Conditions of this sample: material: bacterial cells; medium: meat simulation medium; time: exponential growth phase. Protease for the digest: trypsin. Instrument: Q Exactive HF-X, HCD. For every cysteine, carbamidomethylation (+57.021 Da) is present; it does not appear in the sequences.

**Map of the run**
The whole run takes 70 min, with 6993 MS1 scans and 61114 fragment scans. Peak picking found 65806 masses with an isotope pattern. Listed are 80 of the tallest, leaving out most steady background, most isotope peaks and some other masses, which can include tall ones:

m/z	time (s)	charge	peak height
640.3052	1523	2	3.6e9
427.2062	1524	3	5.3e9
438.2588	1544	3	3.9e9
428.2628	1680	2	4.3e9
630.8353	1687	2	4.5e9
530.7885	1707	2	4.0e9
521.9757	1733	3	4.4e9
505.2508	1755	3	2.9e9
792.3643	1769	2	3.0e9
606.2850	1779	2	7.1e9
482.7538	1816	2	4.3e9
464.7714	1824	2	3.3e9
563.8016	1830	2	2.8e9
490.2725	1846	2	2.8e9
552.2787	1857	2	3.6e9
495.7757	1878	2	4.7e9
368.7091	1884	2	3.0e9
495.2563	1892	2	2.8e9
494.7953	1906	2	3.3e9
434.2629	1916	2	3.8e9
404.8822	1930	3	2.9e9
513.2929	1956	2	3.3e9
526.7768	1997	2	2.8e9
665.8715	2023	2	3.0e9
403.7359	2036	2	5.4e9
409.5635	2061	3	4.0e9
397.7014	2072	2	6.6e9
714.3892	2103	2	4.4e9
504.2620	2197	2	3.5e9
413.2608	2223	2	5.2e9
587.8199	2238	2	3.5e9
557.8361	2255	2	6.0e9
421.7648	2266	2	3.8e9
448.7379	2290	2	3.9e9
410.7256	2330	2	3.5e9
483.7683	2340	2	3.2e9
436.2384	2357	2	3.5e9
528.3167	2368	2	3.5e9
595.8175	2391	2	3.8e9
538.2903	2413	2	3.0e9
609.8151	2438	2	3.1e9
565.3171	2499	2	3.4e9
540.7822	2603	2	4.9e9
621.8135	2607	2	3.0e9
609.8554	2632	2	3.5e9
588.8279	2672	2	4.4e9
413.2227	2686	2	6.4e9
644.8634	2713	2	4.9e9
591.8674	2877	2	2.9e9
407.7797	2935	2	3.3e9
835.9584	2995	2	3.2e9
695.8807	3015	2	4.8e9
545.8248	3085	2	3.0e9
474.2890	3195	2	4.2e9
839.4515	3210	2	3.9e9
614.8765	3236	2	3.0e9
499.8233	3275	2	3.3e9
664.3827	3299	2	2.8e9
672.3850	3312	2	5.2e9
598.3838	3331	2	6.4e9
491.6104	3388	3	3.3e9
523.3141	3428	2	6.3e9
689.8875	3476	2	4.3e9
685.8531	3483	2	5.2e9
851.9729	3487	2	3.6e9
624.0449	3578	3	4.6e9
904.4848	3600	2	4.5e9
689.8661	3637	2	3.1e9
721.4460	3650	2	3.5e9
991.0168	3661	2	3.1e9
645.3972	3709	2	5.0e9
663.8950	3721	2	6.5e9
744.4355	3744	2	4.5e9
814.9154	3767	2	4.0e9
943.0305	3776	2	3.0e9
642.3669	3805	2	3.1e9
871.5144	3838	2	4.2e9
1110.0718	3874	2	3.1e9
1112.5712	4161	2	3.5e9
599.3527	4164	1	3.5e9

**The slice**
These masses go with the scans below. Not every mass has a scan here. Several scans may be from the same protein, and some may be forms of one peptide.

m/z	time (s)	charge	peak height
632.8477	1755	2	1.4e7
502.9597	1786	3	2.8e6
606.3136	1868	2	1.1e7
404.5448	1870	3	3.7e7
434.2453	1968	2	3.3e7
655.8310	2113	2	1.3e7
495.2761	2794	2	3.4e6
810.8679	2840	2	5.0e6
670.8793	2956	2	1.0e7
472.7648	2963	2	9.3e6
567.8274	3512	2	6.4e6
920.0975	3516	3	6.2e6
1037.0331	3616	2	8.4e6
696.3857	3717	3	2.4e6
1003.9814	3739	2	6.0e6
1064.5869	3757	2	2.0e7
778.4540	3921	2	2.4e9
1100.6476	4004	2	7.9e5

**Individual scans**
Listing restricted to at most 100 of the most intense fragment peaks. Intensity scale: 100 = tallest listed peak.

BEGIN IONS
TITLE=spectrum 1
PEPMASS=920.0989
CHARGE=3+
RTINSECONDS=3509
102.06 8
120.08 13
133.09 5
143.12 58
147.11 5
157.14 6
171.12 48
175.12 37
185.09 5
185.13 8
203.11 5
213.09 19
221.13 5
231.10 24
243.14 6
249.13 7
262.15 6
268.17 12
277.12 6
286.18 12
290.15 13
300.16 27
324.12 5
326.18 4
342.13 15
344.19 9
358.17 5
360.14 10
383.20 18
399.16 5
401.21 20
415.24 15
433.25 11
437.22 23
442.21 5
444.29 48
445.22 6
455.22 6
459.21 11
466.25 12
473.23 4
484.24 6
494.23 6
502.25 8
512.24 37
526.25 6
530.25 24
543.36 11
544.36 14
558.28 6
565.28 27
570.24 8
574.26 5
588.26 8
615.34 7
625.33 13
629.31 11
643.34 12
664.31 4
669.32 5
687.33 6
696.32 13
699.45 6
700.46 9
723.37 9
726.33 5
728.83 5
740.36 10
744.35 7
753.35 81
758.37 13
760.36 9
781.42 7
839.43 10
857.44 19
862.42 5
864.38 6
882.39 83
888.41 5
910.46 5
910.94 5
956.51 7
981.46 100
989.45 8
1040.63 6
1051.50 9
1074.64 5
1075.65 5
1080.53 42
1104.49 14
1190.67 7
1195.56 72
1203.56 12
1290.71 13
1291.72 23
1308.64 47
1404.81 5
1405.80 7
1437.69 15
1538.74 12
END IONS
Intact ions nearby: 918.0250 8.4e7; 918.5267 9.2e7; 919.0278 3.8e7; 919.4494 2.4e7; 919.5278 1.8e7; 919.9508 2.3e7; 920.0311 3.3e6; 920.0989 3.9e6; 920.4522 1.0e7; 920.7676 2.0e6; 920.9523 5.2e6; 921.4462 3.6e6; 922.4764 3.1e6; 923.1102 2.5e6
Peak assignments: 175.12 y1+ | 1104.49 y9+ | 120.08 F immonium | 1203.56 y10+ | 466.25 y4+ | 629.31 y5+ | 723.37 b6+ | 1051.50 b9+ | 760.36 y6+ | 102.06 E immonium | 262.15 y2+ | 526.25 b9++ | 442.21 b7++ | 888.41 y7+ | 728.83 b12++ | 664.31 b11++
Assignment: HLCLAQCPAFEEVVDTQMYGFSR
ID confidence: 0.90
Close rivals: nothing close
Likely interfering peptide: GIETELDVVEGMQFDR, 2+, precursor 919.45. Ions: 171.12 b2+ | 290.15 y2+ | 300.16 b3+ | 401.21 b4+ | 437.22 y3+ | 530.25 b5+ | 565.28 y4+ | 643.34 b6+ | 696.32 y5+ | 753.35 y6+ | 758.37 b7+ | 857.44 b8+ | 882.39 y7+ | 956.51 b9+ | 981.46 y8+ | 1080.53 y9+ | 1195.56 y10+ | 1308.64 y11+ | 1437.69 y12+ | 1538.74 y13+

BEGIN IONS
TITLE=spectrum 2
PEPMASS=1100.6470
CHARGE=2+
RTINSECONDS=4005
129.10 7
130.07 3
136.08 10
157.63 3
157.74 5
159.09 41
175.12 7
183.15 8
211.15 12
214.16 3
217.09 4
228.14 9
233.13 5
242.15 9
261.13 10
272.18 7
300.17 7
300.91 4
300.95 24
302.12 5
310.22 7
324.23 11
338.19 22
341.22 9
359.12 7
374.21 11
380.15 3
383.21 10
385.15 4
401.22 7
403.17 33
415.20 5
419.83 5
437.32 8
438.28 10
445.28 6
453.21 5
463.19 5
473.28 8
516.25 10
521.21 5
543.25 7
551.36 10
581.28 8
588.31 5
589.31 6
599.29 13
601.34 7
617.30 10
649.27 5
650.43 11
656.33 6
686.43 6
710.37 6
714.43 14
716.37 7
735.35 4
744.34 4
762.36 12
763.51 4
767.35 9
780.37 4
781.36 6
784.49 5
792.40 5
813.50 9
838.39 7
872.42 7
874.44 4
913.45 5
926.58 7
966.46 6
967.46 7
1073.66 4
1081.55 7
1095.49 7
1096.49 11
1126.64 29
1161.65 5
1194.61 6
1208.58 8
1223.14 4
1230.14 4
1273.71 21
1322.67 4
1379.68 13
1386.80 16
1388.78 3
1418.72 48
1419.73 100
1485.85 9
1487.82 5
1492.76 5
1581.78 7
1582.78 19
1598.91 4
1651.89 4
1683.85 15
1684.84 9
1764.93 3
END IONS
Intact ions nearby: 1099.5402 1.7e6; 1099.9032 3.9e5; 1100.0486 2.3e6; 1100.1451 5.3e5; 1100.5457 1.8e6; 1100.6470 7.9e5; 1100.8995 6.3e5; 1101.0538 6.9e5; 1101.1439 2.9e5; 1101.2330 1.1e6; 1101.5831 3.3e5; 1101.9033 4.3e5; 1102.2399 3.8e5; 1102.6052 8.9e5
Peak assignments: 1126.64 y11+ | 1273.71 y12+ | 1386.80 y13+ | 714.43 b6+ | 374.21 b3+ | 261.13 b2+ | 136.08 Y immonium | 1485.85 y14+ | 813.50 b7+ | 473.28 b4+ | 601.34 b5+ | 926.58 b8+ | 129.10 y1-H2O+ | 716.37 y7+ | 589.31 y6+ iso1 | 445.28 a4+ | 686.43 a6+ | 233.13 a2+ | 588.31 y6+ | 1073.66 b9+ | 1598.91 y15+
Assignment: YPIVQLVIFPTLVQGNQAAK selected as M+1
ID confidence: 0.99
Close rivals: nothing close

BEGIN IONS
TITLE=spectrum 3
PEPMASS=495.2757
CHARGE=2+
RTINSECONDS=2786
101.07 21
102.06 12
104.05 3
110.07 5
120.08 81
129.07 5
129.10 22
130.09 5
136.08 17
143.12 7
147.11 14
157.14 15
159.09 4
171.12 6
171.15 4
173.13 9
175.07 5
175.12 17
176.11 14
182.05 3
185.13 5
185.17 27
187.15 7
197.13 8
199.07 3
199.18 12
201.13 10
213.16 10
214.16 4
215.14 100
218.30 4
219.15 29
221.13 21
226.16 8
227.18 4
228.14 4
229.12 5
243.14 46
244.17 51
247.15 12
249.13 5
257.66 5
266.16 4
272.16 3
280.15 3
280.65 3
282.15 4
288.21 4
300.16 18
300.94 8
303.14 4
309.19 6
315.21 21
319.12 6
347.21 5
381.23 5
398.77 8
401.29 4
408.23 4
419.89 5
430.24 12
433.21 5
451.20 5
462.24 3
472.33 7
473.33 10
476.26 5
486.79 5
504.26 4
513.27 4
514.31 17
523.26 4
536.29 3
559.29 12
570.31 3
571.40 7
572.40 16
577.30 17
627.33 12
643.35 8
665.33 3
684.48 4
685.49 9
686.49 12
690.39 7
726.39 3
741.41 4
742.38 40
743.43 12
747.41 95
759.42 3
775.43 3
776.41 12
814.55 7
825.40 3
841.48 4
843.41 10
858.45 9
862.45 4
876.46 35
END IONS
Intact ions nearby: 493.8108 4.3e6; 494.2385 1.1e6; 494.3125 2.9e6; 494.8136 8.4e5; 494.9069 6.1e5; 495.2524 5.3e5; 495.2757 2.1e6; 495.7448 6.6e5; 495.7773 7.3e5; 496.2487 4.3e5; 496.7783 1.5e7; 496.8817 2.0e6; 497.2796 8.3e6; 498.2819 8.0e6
Peak assignments: 215.14 a2+ | 747.41 y7+ | 120.08 F immonium | 244.17 y2+ | 243.14 b2+ | 876.46 y8+ | 129.10 y1-H2O+ | 315.21 y3+ | 300.16 b3+ | 577.30 y5+ | 147.11 y1+ | 559.29 y5-H2O+ | 430.24 y4+ | 102.06 E immonium | 858.45 y8-H2O+ | 226.16 y2-H2O+ | 143.12 internal GL-CO | 690.39 y6+ | 171.12 internal GL | 130.09 y1-NH3+ | 433.21 internal GLFD | 282.15 b3-H2O+ | 272.16 a3+ | 280.15 y5-H2O++
Assignment: LEGLFDAPK
ID confidence: 0.99
Close rivals: nothing close
Likely interfering peptide: SSQLVAIIR, 2+, precursor 493.81. Ions: 175.07 b2+ | 175.12 y1+ | 288.21 y2+ | 303.14 b3+ | 401.29 y3+ | 472.33 y4+ | 571.40 y5+ | 684.48 y6+

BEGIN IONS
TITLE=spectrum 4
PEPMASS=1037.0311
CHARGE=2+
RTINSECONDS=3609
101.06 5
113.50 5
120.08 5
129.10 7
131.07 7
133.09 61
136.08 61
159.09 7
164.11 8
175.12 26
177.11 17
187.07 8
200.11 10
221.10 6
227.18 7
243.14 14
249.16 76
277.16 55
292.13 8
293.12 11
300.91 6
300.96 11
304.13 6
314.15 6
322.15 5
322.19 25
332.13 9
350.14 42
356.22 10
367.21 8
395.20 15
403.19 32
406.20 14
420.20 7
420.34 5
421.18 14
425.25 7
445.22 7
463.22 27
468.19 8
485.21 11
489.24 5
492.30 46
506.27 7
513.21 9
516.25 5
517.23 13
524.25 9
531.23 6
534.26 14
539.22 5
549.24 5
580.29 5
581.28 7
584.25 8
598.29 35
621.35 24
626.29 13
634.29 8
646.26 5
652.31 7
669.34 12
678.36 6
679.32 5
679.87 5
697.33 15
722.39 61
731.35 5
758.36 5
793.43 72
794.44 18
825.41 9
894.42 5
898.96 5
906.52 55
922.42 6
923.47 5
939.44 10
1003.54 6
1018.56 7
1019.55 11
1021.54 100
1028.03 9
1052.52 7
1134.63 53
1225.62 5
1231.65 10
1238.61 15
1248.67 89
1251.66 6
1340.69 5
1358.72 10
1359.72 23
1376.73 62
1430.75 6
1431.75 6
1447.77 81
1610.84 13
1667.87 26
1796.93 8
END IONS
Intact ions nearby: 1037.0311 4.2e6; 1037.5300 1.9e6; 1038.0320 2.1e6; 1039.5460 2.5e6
Peak assignments: 1021.54 y9+ | 1248.67 y11+ | 1447.77 y13+ | 249.16 a2+ | 793.43 y7+ | 1376.73 y12+ | 722.39 y6+ | 136.08 Y immonium | 906.52 y8+ | 277.16 b2+ | 1134.63 y10+ | 492.30 y4+ | 350.14 internal YEG | 598.29 a5+ | 463.22 b4+ | 175.12 y1+ | 1667.87 y15+ | 322.19 y2+ | 621.35 y5+ | 1359.72 y12-NH3+ | 697.33 b6+ | 421.18 internal EGYA | 406.20 b3+ | 1610.84 y14+ | 626.29 b5+ | 669.34 a6+ | 293.12 internal YE | 1231.65 y11-NH3+ | 1358.72 y12-H2O+ | 939.44 b8+ | 200.11 internal AQ | 332.13 internal YEG-H2O | 1028.03 parent-H2O++ | 513.21 internal YEGY | 292.13 internal GYA | 187.07 internal EG | 1052.52 b9+ | 445.22 b4-H2O+ | 1431.75 y13-NH3+ iso1 | 314.15 internal AQN | 1430.75 y13-NH3+ | 221.10 internal GY | 898.96 y16++ | 679.32 b6-H2O+ | 120.08 F immonium | 679.87 y12-H2O++
Assignment: LYEGYAQNLDLATEGLFR
ID confidence: 0.65
Close rivals: LYEGYAQNLDIATEGLFR, probability 0.35
The I/L forms fit the peaks equally well.

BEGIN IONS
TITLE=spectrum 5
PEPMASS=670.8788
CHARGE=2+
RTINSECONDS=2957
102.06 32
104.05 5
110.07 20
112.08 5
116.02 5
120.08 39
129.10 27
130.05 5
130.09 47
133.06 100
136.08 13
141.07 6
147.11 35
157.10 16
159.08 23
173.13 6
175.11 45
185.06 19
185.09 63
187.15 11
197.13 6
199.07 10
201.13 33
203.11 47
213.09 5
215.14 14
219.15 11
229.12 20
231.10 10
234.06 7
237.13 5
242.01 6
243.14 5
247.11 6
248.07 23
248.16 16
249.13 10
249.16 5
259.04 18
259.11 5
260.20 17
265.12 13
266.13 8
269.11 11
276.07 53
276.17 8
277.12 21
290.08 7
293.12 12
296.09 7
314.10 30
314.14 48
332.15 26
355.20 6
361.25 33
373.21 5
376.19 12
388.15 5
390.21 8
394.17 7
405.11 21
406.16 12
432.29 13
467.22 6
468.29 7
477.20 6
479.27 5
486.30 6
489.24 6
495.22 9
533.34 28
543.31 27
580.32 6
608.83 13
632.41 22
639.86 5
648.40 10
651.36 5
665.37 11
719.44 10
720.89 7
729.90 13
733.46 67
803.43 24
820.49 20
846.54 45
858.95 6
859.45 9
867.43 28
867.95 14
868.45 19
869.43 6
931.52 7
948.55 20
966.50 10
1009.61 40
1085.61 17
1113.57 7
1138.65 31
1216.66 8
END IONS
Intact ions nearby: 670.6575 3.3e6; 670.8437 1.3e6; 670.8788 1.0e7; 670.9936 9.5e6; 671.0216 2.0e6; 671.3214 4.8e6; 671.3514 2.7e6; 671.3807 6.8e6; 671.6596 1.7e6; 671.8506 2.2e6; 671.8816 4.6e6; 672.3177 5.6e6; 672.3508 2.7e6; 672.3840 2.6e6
Peak assignments: 733.46 y7+ | 185.09 b2-H2O+ | 314.14 b3-H2O+ | 203.11 b2+ | 130.09 y1-NH3+ | 846.54 y8+ | 175.11 a2+ | 1009.61 y9+ | 147.11 y1+ | 361.25 y3+ | 102.06 E immonium | 1138.65 y10+ | 533.34 y5+ | 129.10 y1-H2O+ | 332.15 b3+ | 632.41 y6+ | 248.16 y2+ | 136.08 Y immonium | 432.29 y4+ | 495.22 b4+ | 394.17 internal TEY | 477.20 b4-H2O+ | 467.22 a4+ | 373.21 internal TVTA
Assignment: TTEYLTVTALTK
ID confidence: 0.99
Close rivals: nothing close
Likely interfering peptide: DCEFEIMHQTASTVTLK, 3+, precursor 670.66. Ions: 260.20 y2+ | 276.07 b2+ | 405.11 b3+ | 648.40 y6+ | 719.44 y7+ | 820.49 y8+ | 948.55 y9+ | 1085.61 y10+ | 1216.66 y11+

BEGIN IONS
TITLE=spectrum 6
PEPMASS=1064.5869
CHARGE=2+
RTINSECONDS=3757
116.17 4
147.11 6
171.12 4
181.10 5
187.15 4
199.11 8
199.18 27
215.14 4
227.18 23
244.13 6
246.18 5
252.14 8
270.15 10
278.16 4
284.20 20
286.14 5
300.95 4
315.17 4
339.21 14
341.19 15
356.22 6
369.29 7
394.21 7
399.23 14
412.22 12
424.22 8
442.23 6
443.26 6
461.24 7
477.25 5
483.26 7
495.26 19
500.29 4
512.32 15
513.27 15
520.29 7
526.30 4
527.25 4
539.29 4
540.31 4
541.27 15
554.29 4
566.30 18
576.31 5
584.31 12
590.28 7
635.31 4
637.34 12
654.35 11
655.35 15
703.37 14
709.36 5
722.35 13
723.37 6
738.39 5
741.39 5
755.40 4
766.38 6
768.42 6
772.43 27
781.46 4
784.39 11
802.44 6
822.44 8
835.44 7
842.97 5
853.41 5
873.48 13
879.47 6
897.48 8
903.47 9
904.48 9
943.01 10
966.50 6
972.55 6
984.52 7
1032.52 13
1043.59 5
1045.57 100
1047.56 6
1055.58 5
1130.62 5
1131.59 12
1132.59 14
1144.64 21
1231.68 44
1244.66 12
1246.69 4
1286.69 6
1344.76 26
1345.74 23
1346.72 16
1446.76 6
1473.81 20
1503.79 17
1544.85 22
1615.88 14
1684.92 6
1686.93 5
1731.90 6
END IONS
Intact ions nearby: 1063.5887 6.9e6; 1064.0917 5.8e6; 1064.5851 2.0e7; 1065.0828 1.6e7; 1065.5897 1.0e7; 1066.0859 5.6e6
Peak assignments: -
Assignment: no peptide assigned

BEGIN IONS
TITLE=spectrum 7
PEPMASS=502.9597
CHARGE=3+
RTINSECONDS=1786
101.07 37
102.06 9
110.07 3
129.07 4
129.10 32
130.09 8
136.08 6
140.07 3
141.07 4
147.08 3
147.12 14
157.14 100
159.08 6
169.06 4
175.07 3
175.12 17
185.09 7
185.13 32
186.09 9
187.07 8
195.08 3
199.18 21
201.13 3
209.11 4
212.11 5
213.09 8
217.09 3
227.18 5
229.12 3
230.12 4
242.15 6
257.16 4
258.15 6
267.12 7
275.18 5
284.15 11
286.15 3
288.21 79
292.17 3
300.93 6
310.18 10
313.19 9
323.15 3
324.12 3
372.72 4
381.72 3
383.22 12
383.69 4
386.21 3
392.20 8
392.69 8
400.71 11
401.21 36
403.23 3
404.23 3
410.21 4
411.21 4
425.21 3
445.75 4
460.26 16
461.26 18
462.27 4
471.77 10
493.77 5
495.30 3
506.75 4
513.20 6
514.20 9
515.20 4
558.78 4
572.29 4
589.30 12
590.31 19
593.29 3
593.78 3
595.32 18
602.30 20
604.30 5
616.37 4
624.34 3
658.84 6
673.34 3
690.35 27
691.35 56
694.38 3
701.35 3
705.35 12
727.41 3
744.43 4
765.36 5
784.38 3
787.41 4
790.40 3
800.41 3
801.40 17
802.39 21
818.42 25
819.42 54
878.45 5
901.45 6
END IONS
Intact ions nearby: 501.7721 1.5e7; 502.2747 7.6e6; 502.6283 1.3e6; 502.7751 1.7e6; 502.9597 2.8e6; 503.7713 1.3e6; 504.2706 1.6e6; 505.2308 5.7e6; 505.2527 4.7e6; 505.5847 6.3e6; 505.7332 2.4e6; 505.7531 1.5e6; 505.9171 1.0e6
Peak assignments: 101.07 Q immonium | 129.10 y1-H2O+ | 147.12 y1+ | 471.77 y8++ | 102.06 E immonium | 130.09 y1-NH3+ | 258.15 y2-NH3+ | 275.18 y2+ | 257.16 y2-H2O+ | 616.37 y5+ | 445.75 b8++ | 744.43 y6+ | 372.72 y6++ | 381.72 b7++ | 727.41 y6-NH3+ | 386.21 y3-H2O+ | 110.07 H immonium
Assignment: LKAHNPTQLVEQK selected as M+1
ID confidence: 0.55
Close rivals: none of these, probability 0.45

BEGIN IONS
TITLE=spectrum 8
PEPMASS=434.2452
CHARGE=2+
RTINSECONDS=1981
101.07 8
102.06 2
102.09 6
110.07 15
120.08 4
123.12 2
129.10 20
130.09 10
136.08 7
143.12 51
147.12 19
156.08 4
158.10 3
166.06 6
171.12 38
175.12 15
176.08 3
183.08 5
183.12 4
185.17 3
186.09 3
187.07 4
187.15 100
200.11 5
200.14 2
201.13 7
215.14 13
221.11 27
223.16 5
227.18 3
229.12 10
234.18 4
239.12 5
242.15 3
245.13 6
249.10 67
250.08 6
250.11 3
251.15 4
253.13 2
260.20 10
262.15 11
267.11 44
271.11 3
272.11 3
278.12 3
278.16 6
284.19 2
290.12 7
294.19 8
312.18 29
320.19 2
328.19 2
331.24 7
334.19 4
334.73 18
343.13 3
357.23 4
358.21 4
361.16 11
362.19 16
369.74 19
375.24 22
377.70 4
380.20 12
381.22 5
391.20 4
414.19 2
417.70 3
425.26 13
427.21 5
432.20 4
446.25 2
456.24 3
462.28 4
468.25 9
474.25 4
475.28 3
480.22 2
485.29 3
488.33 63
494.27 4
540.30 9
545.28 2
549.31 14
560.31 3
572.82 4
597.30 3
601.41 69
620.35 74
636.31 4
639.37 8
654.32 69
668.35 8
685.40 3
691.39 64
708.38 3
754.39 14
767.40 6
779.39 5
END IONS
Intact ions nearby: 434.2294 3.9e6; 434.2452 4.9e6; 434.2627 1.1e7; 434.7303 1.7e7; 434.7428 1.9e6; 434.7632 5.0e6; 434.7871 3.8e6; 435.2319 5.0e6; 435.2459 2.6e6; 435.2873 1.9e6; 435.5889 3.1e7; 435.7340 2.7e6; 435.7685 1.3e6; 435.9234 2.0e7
Peak assignments: 312.18 y2+ | 175.12 y1+ | 110.07 H immonium | 754.39 y6+ | 229.12 b2+ | 540.30 y4+ | 639.37 y5+ | 201.13 a2+ | 427.21 y3+ | 377.70 y6++ | 158.10 y1-NH3+ | 320.19 y5++ | 328.19 b3+
Assignment: IDVLDHR
ID confidence: 0.90
Close rivals: nothing close
Likely interfering peptide: TLGESSFK, 2+, precursor 434.73. Ions: 147.12 y1+ | 215.14 b2+ | 294.19 y2+ | 381.22 y3+ | 468.25 y4+ | 597.30 y5+ | 654.32 y6+ | 767.40 y7+

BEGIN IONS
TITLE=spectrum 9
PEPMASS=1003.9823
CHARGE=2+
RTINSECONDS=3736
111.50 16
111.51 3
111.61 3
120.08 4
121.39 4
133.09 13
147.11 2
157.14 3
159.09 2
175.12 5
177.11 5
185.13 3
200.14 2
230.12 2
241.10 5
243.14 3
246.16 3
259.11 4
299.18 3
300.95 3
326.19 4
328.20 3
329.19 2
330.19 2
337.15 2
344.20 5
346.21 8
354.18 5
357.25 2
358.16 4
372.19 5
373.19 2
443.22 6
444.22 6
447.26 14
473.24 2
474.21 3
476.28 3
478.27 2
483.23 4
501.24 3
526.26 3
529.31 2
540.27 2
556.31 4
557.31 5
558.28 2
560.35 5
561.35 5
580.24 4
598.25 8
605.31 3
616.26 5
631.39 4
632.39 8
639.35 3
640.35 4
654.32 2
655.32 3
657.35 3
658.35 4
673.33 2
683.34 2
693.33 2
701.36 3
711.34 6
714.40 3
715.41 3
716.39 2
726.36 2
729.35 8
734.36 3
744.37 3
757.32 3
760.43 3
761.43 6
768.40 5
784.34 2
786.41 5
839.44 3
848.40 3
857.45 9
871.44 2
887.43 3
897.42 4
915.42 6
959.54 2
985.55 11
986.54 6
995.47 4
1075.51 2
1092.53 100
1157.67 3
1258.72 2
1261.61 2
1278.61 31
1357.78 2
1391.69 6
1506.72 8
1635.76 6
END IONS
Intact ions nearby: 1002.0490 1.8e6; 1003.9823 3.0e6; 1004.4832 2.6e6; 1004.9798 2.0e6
Peak assignments: 1092.53 y9+ | 1278.61 y10+ | 1506.72 y12+ | 598.25 b7-H2O+ | 729.35 b8+ | 1391.69 y11+ | 711.34 b8-H2O+ | 1635.76 y13+ | 372.19 b5+ | 344.20 a5+ | 616.26 b7+ | 175.12 y1+ | 354.18 b5-H2O+ | 241.10 b4-H2O+ | 358.16 internal IED | 897.42 b9-H2O+ | 259.11 b4+ | 120.08 F immonium | 483.23 b6-H2O+ | 995.47 y8+ | 701.36 a8+ | 605.31 y5+ | 243.14 internal IE | 246.16 y2+ | 328.20 y3-NH3+ | 848.40 y7+ | 734.36 y6+ | 501.24 b6+ | 159.09 W immonium | 473.24 a6+ | 1075.51 y9-NH3+
Assignment: GGGSIEDLWPFNEEMVAR
ID confidence: 0.99
Close rivals: nothing close

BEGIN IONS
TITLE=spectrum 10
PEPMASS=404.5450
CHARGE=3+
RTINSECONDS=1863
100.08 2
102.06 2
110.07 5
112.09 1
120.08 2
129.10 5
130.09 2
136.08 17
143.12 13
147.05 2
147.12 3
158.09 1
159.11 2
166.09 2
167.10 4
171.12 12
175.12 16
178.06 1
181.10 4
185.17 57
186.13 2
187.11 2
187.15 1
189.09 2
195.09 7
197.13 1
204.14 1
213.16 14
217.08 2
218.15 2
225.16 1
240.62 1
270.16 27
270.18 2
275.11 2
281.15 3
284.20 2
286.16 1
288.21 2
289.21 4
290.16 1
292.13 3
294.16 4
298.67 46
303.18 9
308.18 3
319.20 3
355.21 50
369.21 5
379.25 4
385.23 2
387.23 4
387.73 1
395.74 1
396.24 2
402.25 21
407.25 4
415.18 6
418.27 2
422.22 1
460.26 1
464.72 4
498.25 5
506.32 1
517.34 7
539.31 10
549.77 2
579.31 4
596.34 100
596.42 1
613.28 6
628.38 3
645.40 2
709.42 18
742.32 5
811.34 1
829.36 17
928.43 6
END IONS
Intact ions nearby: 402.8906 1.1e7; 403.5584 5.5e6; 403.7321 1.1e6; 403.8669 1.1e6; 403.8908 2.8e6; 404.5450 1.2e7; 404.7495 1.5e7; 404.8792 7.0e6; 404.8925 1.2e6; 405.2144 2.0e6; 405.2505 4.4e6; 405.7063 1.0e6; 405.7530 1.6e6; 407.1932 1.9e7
Peak assignments: 829.36 y7+ | 175.12 y1+ | 143.12 a2+ | 171.12 b2+ | 613.28 y5+ | 928.43 y8+ | 415.18 y7++ | 110.07 H immonium | 742.32 y6+ | 498.25 y4+ | 369.21 y3+ | 464.72 y8++ | 102.06 E immonium | 549.77 y10++ | 284.20 b3+ | 811.34 y7-H2O+ | 112.09 R-NH3 immonium | 240.62 y4-H2O++ | 158.09 y1-NH3+
Assignment: IGIVSEDEGHR
ID confidence: 0.99
Close rivals: nothing close

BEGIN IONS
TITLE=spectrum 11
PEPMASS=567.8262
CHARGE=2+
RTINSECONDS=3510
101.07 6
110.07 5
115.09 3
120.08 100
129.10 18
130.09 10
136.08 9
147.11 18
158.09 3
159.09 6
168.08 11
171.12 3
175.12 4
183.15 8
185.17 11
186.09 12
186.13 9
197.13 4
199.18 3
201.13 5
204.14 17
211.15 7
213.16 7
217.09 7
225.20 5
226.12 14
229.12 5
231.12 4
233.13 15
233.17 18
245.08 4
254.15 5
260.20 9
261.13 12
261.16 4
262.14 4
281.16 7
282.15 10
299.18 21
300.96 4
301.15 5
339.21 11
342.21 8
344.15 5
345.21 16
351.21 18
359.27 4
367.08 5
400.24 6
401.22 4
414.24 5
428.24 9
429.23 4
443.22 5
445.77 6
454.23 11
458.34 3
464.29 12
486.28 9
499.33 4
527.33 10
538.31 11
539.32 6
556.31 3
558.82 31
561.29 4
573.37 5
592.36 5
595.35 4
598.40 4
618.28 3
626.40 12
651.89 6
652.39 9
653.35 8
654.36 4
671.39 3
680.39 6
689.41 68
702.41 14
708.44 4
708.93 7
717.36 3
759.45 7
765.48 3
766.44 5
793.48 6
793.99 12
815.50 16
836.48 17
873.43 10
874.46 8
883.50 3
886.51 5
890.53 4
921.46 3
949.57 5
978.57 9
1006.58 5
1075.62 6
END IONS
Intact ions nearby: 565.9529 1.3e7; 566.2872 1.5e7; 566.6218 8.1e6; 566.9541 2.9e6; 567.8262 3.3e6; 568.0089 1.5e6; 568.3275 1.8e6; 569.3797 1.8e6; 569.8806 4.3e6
Peak assignments: 120.08 F immonium | 689.41 y6+ | 558.82 parent-H2O++ | 299.18 b3+ | 147.11 y1+ | 233.17 internal LF-CO | 351.21 y3+ | 129.10 y1-H2O+ | 204.14 y2+ | 836.48 y7+ | 345.21 y6++ | 226.12 internal PQ | 186.09 b2+ | 464.29 y4+ | 168.08 b2-H2O+ | 339.21 internal PQL | 130.09 y1-NH3+ | 282.15 b3-NH3+ | 428.24 b4-H2O+ | 186.13 y2-H2O+ | 486.28 internal LFPQ | 653.35 b6-H2O+ | 281.16 b3-H2O+ | 101.07 a1+ | 592.36 y5+ | 766.44 b7-H2O+ | 949.57 y8+ | 1006.58 y9+ | 261.16 internal LF | 171.12 internal GL | 158.09 a2+
Assignment: QGLFPQLFGK
ID confidence: 0.99
Close rivals: nothing close

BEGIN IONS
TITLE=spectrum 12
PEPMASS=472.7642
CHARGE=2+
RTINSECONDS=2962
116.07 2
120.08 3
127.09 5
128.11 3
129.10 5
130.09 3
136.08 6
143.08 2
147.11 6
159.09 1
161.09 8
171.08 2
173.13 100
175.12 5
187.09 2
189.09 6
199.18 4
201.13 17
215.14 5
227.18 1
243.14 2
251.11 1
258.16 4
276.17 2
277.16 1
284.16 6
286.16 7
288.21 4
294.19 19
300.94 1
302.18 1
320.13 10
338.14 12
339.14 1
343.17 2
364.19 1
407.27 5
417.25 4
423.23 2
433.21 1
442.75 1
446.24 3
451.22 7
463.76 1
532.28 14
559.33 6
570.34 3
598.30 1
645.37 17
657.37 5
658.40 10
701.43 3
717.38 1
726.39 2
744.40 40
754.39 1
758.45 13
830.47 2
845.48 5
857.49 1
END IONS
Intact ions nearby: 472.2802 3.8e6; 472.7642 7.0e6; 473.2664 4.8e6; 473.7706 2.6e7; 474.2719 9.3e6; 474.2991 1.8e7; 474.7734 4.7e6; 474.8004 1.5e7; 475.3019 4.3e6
Peak assignments: 173.13 a2+ | 744.40 y6+ | 294.19 y2+ | 201.13 b2+ | 338.14 internal SSY | 320.13 internal SSY-H2O | 451.22 internal LSSY | 147.11 y1+ | 136.08 Y immonium | 129.10 y1-H2O+ | 407.27 y3+ | 657.37 y5+ | 120.08 F immonium | 570.34 y4+ | 130.09 y1-NH3+ | 276.17 y2-H2O+ | 726.39 y6-H2O+ | 364.19 y6-NH3++ | 277.16 y2-NH3+ | 251.11 internal SY | 463.76 parent-H2O++ | 857.49 y7+
Assignment: SLSSYIFK
ID confidence: 0.99
Close rivals: nothing close

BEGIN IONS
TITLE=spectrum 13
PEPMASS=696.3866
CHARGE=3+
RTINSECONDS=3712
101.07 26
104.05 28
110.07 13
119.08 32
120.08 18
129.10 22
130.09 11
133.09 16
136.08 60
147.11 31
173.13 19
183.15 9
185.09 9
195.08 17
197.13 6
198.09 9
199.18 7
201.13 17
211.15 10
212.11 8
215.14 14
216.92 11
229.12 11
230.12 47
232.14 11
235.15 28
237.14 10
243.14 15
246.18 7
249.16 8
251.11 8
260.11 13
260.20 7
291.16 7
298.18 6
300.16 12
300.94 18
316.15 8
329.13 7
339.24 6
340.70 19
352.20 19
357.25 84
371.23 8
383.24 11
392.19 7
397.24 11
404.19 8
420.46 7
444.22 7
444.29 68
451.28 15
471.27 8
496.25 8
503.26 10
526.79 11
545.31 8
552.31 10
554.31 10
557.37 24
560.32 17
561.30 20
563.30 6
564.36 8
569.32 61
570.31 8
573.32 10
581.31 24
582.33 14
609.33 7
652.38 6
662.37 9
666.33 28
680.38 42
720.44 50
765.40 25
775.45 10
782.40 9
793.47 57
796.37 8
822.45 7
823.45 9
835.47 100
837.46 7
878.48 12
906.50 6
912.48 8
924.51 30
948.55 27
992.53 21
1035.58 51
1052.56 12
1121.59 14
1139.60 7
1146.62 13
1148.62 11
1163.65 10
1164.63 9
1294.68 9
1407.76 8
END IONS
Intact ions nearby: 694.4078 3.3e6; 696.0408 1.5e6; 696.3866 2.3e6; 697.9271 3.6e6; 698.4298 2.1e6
Peak assignments: 835.47 y7+ | 357.25 y3+ | 444.29 y4+ | 136.08 Y immonium | 793.47 b7+ | 1035.58 y9+ | 720.44 y6+ | 230.12 b2+ | 680.38 b6+ | 147.11 y1+ | 924.51 b8+ | 104.05 M immonium | 948.55 y8+ | 101.07 Q immonium | 557.37 y5+ | 581.31 b5+ | 129.10 y1-H2O+ | 561.30 b10-H2O++ | 352.20 internal TIH | 173.13 internal SL-CO | 340.70 b6++ | 201.13 internal SL | 1121.59 b10-H2O+ | 582.33 y10++ | 215.14 internal TI | 260.11 internal MQ | 110.07 H immonium | 1146.62 y10-NH3+ | 1052.56 b9+ | 397.24 b7++ | 229.12 internal LD | 526.79 b9++ | 130.09 y1-NH3+ | 211.15 internal PL | 573.32 y10-H2O++ | 1163.65 y10+ | 237.14 internal HV | 183.15 internal PL-CO | 185.09 internal SP | 662.37 b6-H2O+ | 1294.68 y11+ | 570.31 b10++ | 316.15 internal SLD | 1407.76 y12+ | 212.11 b2-H2O+ | 291.16 b5++ | 260.20 y2+ | 392.19 internal LDY | 822.45 y14++ | 1139.60 b10+ | 906.50 b8-H2O+ | 197.13 internal TI-H2O | 339.24 y3-H2O+ | 563.30 b5-H2O+ | 298.18 internal LSP
Assignment: TQTIHVLMQSLDYLSPLK
ID confidence: 0.99
Close rivals: nothing close

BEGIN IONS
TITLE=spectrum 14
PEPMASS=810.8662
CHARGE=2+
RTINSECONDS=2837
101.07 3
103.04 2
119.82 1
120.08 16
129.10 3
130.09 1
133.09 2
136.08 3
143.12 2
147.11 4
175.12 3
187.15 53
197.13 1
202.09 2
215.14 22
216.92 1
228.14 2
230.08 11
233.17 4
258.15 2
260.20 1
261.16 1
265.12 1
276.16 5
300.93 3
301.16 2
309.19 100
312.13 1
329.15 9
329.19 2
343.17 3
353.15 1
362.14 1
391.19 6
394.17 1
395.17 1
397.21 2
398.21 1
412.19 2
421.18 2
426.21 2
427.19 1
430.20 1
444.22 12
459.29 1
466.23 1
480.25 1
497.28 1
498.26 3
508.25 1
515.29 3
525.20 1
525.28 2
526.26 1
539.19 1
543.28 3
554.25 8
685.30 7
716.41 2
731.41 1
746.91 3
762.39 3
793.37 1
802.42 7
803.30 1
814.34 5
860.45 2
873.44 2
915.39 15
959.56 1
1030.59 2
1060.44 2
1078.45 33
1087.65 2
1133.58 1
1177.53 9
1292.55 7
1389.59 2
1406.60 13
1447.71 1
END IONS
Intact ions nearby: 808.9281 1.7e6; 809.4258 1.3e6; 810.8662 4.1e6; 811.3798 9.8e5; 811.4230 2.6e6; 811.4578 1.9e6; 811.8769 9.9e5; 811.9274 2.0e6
Peak assignments: 187.15 a2+ | 1078.45 y8+ | 215.14 b2+ | 915.39 y7+ | 1406.60 y11+ | 444.22 b4+ | 230.08 internal ND | 329.15 internal NDV | 1177.53 y9+ | 554.25 y4+ | 1292.55 y10+ | 685.30 y5+ | 391.19 y3+ | 814.34 y6+ | 276.16 y2+ | 147.11 y1+ | 515.29 a5+ | 129.10 y1-H2O+ | 343.17 internal LND | 136.08 Y immonium | 543.28 b5+ | 426.21 b4-H2O+ | 525.28 b5-H2O+ | 258.15 y2-H2O+ | 329.19 b3+ | 1060.44 y8-H2O+ | 202.09 internal ND-CO | 228.14 internal LN | 526.26 b5-NH3+ | 394.17 internal YTE | 130.09 y1-NH3+ | 197.13 b2-H2O+ | 265.12 internal YT | 539.19 internal EMYD | 427.19 b4-NH3+ | 362.14 internal TEM
Assignment: TLNDVYTEMYDEK
ID confidence: 0.90
Close rivals: nothing close

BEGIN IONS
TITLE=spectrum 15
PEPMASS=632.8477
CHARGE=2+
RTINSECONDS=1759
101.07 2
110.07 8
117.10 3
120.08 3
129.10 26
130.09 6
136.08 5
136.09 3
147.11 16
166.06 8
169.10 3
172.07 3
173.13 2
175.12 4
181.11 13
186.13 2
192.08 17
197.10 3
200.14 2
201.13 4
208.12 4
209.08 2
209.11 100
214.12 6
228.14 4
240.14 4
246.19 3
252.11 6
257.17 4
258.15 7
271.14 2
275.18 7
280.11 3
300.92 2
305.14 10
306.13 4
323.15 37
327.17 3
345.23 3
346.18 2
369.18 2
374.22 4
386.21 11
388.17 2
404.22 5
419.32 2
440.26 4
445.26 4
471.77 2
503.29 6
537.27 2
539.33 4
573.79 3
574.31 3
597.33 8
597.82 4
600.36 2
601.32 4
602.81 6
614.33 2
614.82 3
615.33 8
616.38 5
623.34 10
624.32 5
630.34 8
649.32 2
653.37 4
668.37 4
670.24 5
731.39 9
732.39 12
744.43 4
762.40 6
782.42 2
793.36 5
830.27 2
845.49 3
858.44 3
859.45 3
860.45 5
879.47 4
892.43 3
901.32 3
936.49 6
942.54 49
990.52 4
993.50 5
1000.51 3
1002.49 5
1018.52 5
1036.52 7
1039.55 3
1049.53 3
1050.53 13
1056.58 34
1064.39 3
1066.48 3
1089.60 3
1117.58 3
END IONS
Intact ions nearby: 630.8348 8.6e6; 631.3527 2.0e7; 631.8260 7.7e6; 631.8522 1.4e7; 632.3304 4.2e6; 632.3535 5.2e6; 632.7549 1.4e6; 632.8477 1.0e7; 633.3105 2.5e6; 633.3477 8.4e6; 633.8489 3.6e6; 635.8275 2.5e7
Peak assignments: 209.11 b2+ | 942.54 y8+ | 323.15 b3+ | 1056.58 y9+ | 129.10 y1-H2O+ | 147.11 y1+ | 181.11 a2+ | 386.21 y3-H2O+ | 305.14 b3-H2O+ | 597.33 y10++ | 110.07 H immonium | 275.18 y2+ | 258.15 y2-NH3+ | 252.11 internal HN | 130.09 y1-NH3+ | 503.29 y4+ | 762.40 b7+ | 616.38 y5+ | 404.22 y3+ | 440.26 internal PTQL | 306.13 b3-NH3+ | 539.33 internal PTQLV | 668.37 internal PTQLVE | 257.17 y2-H2O+ | 990.52 b9+ | 327.17 internal PTQ | 845.49 y7+ | 1039.55 y9-NH3+ | 649.32 b6+ | 101.07 Q immonium | 471.77 y8++
Assignment: AHNPTQLVEQK
ID confidence: 0.99
Close rivals: nothing close

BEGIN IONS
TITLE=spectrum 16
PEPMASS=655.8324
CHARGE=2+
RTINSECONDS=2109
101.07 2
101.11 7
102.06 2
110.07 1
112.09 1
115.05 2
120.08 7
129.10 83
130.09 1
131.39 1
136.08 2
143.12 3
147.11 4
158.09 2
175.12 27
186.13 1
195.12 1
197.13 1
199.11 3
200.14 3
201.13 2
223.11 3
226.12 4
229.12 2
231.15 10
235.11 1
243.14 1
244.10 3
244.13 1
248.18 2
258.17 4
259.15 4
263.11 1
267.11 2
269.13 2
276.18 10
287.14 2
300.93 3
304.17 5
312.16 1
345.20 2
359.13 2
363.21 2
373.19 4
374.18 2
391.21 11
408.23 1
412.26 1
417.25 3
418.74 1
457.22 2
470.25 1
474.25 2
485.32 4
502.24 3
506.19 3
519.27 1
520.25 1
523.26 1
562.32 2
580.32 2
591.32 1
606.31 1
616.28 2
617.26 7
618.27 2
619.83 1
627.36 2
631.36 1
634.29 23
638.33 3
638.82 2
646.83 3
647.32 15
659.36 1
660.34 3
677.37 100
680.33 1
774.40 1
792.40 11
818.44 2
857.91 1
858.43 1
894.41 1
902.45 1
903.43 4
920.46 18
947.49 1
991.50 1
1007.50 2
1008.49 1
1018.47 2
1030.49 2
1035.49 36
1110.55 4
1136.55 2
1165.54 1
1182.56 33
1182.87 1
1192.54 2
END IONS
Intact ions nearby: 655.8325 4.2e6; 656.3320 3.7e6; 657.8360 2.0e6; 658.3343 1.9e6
Peak assignments: 677.37 y5+ | 1035.49 y8+ | 1182.56 y9+ | 175.12 y1+ | 634.29 b5+ | 920.46 y7+ | 647.32 parent-NH3++ | 391.21 b3+ | 792.40 y6+ | 276.18 b2+ | 120.08 F immonium | 101.11 a1+ | 617.26 b5-NH3+ | 304.17 y2+ | 259.15 b2-NH3+ | 258.17 b2-H2O+ | 903.43 y7-NH3+ | 373.19 b3-H2O+ | 417.25 y3+ | 646.83 parent-H2O++ | 502.24 b4-NH3+ | 244.10 internal DQ | 660.34 y5-NH3+ | 136.08 Y immonium | 374.18 b3-NH3+ | 359.13 internal DQD | 1007.50 b8+ | 616.28 b5-H2O+ | 158.09 y1-NH3+ | 363.21 a3+ | 1136.55 b9+ | 101.07 Q immonium | 287.14 y2-NH3+ | 1018.47 y8-NH3+ | 248.18 a2+ | 102.06 E immonium | 580.32 y4+ | 263.11 internal FD | 902.45 y7-H2O+ | 894.41 b7+ | 243.14 internal LE | 235.11 internal FD-CO | 519.27 b4+ | 1165.54 y9-NH3+ | 659.36 y5-H2O+ | 112.09 R-NH3 immonium
Assignment: KFDQDPYLER
ID confidence: 0.99
Close rivals: nothing close

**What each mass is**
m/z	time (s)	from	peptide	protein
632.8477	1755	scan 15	AHNPTQLVEQK	xseA
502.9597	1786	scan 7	LKAHNPTQLVEQK selected as M+1 (uncertain)	xseA, if the peptide is right
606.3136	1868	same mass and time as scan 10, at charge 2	IGIVSEDEGHR	DUF1507 domain-containing protein (A0A2R8A1F9)
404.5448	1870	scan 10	IGIVSEDEGHR	DUF1507 domain-containing protein (A0A2R8A1F9)
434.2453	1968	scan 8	IDVLDHR	xseA
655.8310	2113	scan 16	KFDQDPYLER	xseA
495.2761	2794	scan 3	LEGLFDAPK	xseA
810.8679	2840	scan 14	TLNDVYTEMYDEK	DUF1507 domain-containing protein (A0A2R8A1F9)
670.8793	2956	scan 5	TTEYLTVTALTK	xseA
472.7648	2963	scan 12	SLSSYIFK	xseA
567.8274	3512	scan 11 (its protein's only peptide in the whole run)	QGLFPQLFGK	arcD (rests on one peptide)
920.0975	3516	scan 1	HLCLAQCPAFEEVVDTQMYGFSR	DUF1507 domain-containing protein (A0A2R8A1F9)
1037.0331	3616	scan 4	LYEGYAQNLDLATEGLFR (I or L uncertain)	xseA
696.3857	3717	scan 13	TQTIHVLMQSLDYLSPLK	xseA
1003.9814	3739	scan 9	GGGSIEDLWPFNEEMVAR	xseA
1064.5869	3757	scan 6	unknown	-
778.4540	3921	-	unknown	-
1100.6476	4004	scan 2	YPIVQLVIFPTLVQGNQAAK selected as M+1	xseA

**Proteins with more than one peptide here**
- Scans 1, 10 and 14: 3 peptides of DUF1507 domain-containing protein (CKN69_11195, A0A2R8A1F9). These scans cover residues 31-53, 61-71 and 79-91 of its 95 residues.
- Scans 2, 3, 4, 5, 8, 9, 12, 13, 15 and 16: 10 peptides of Exodeoxyribonuclease 7 large subunit (xseA, A0A2R8A1P5). These scans cover residues 2-13, 18-27, 121-129, 161-180, 203-220, 286-292, 296-303, 308-325, 347-357 and 380-397 of its 445 residues. Scan 7 may belong here too.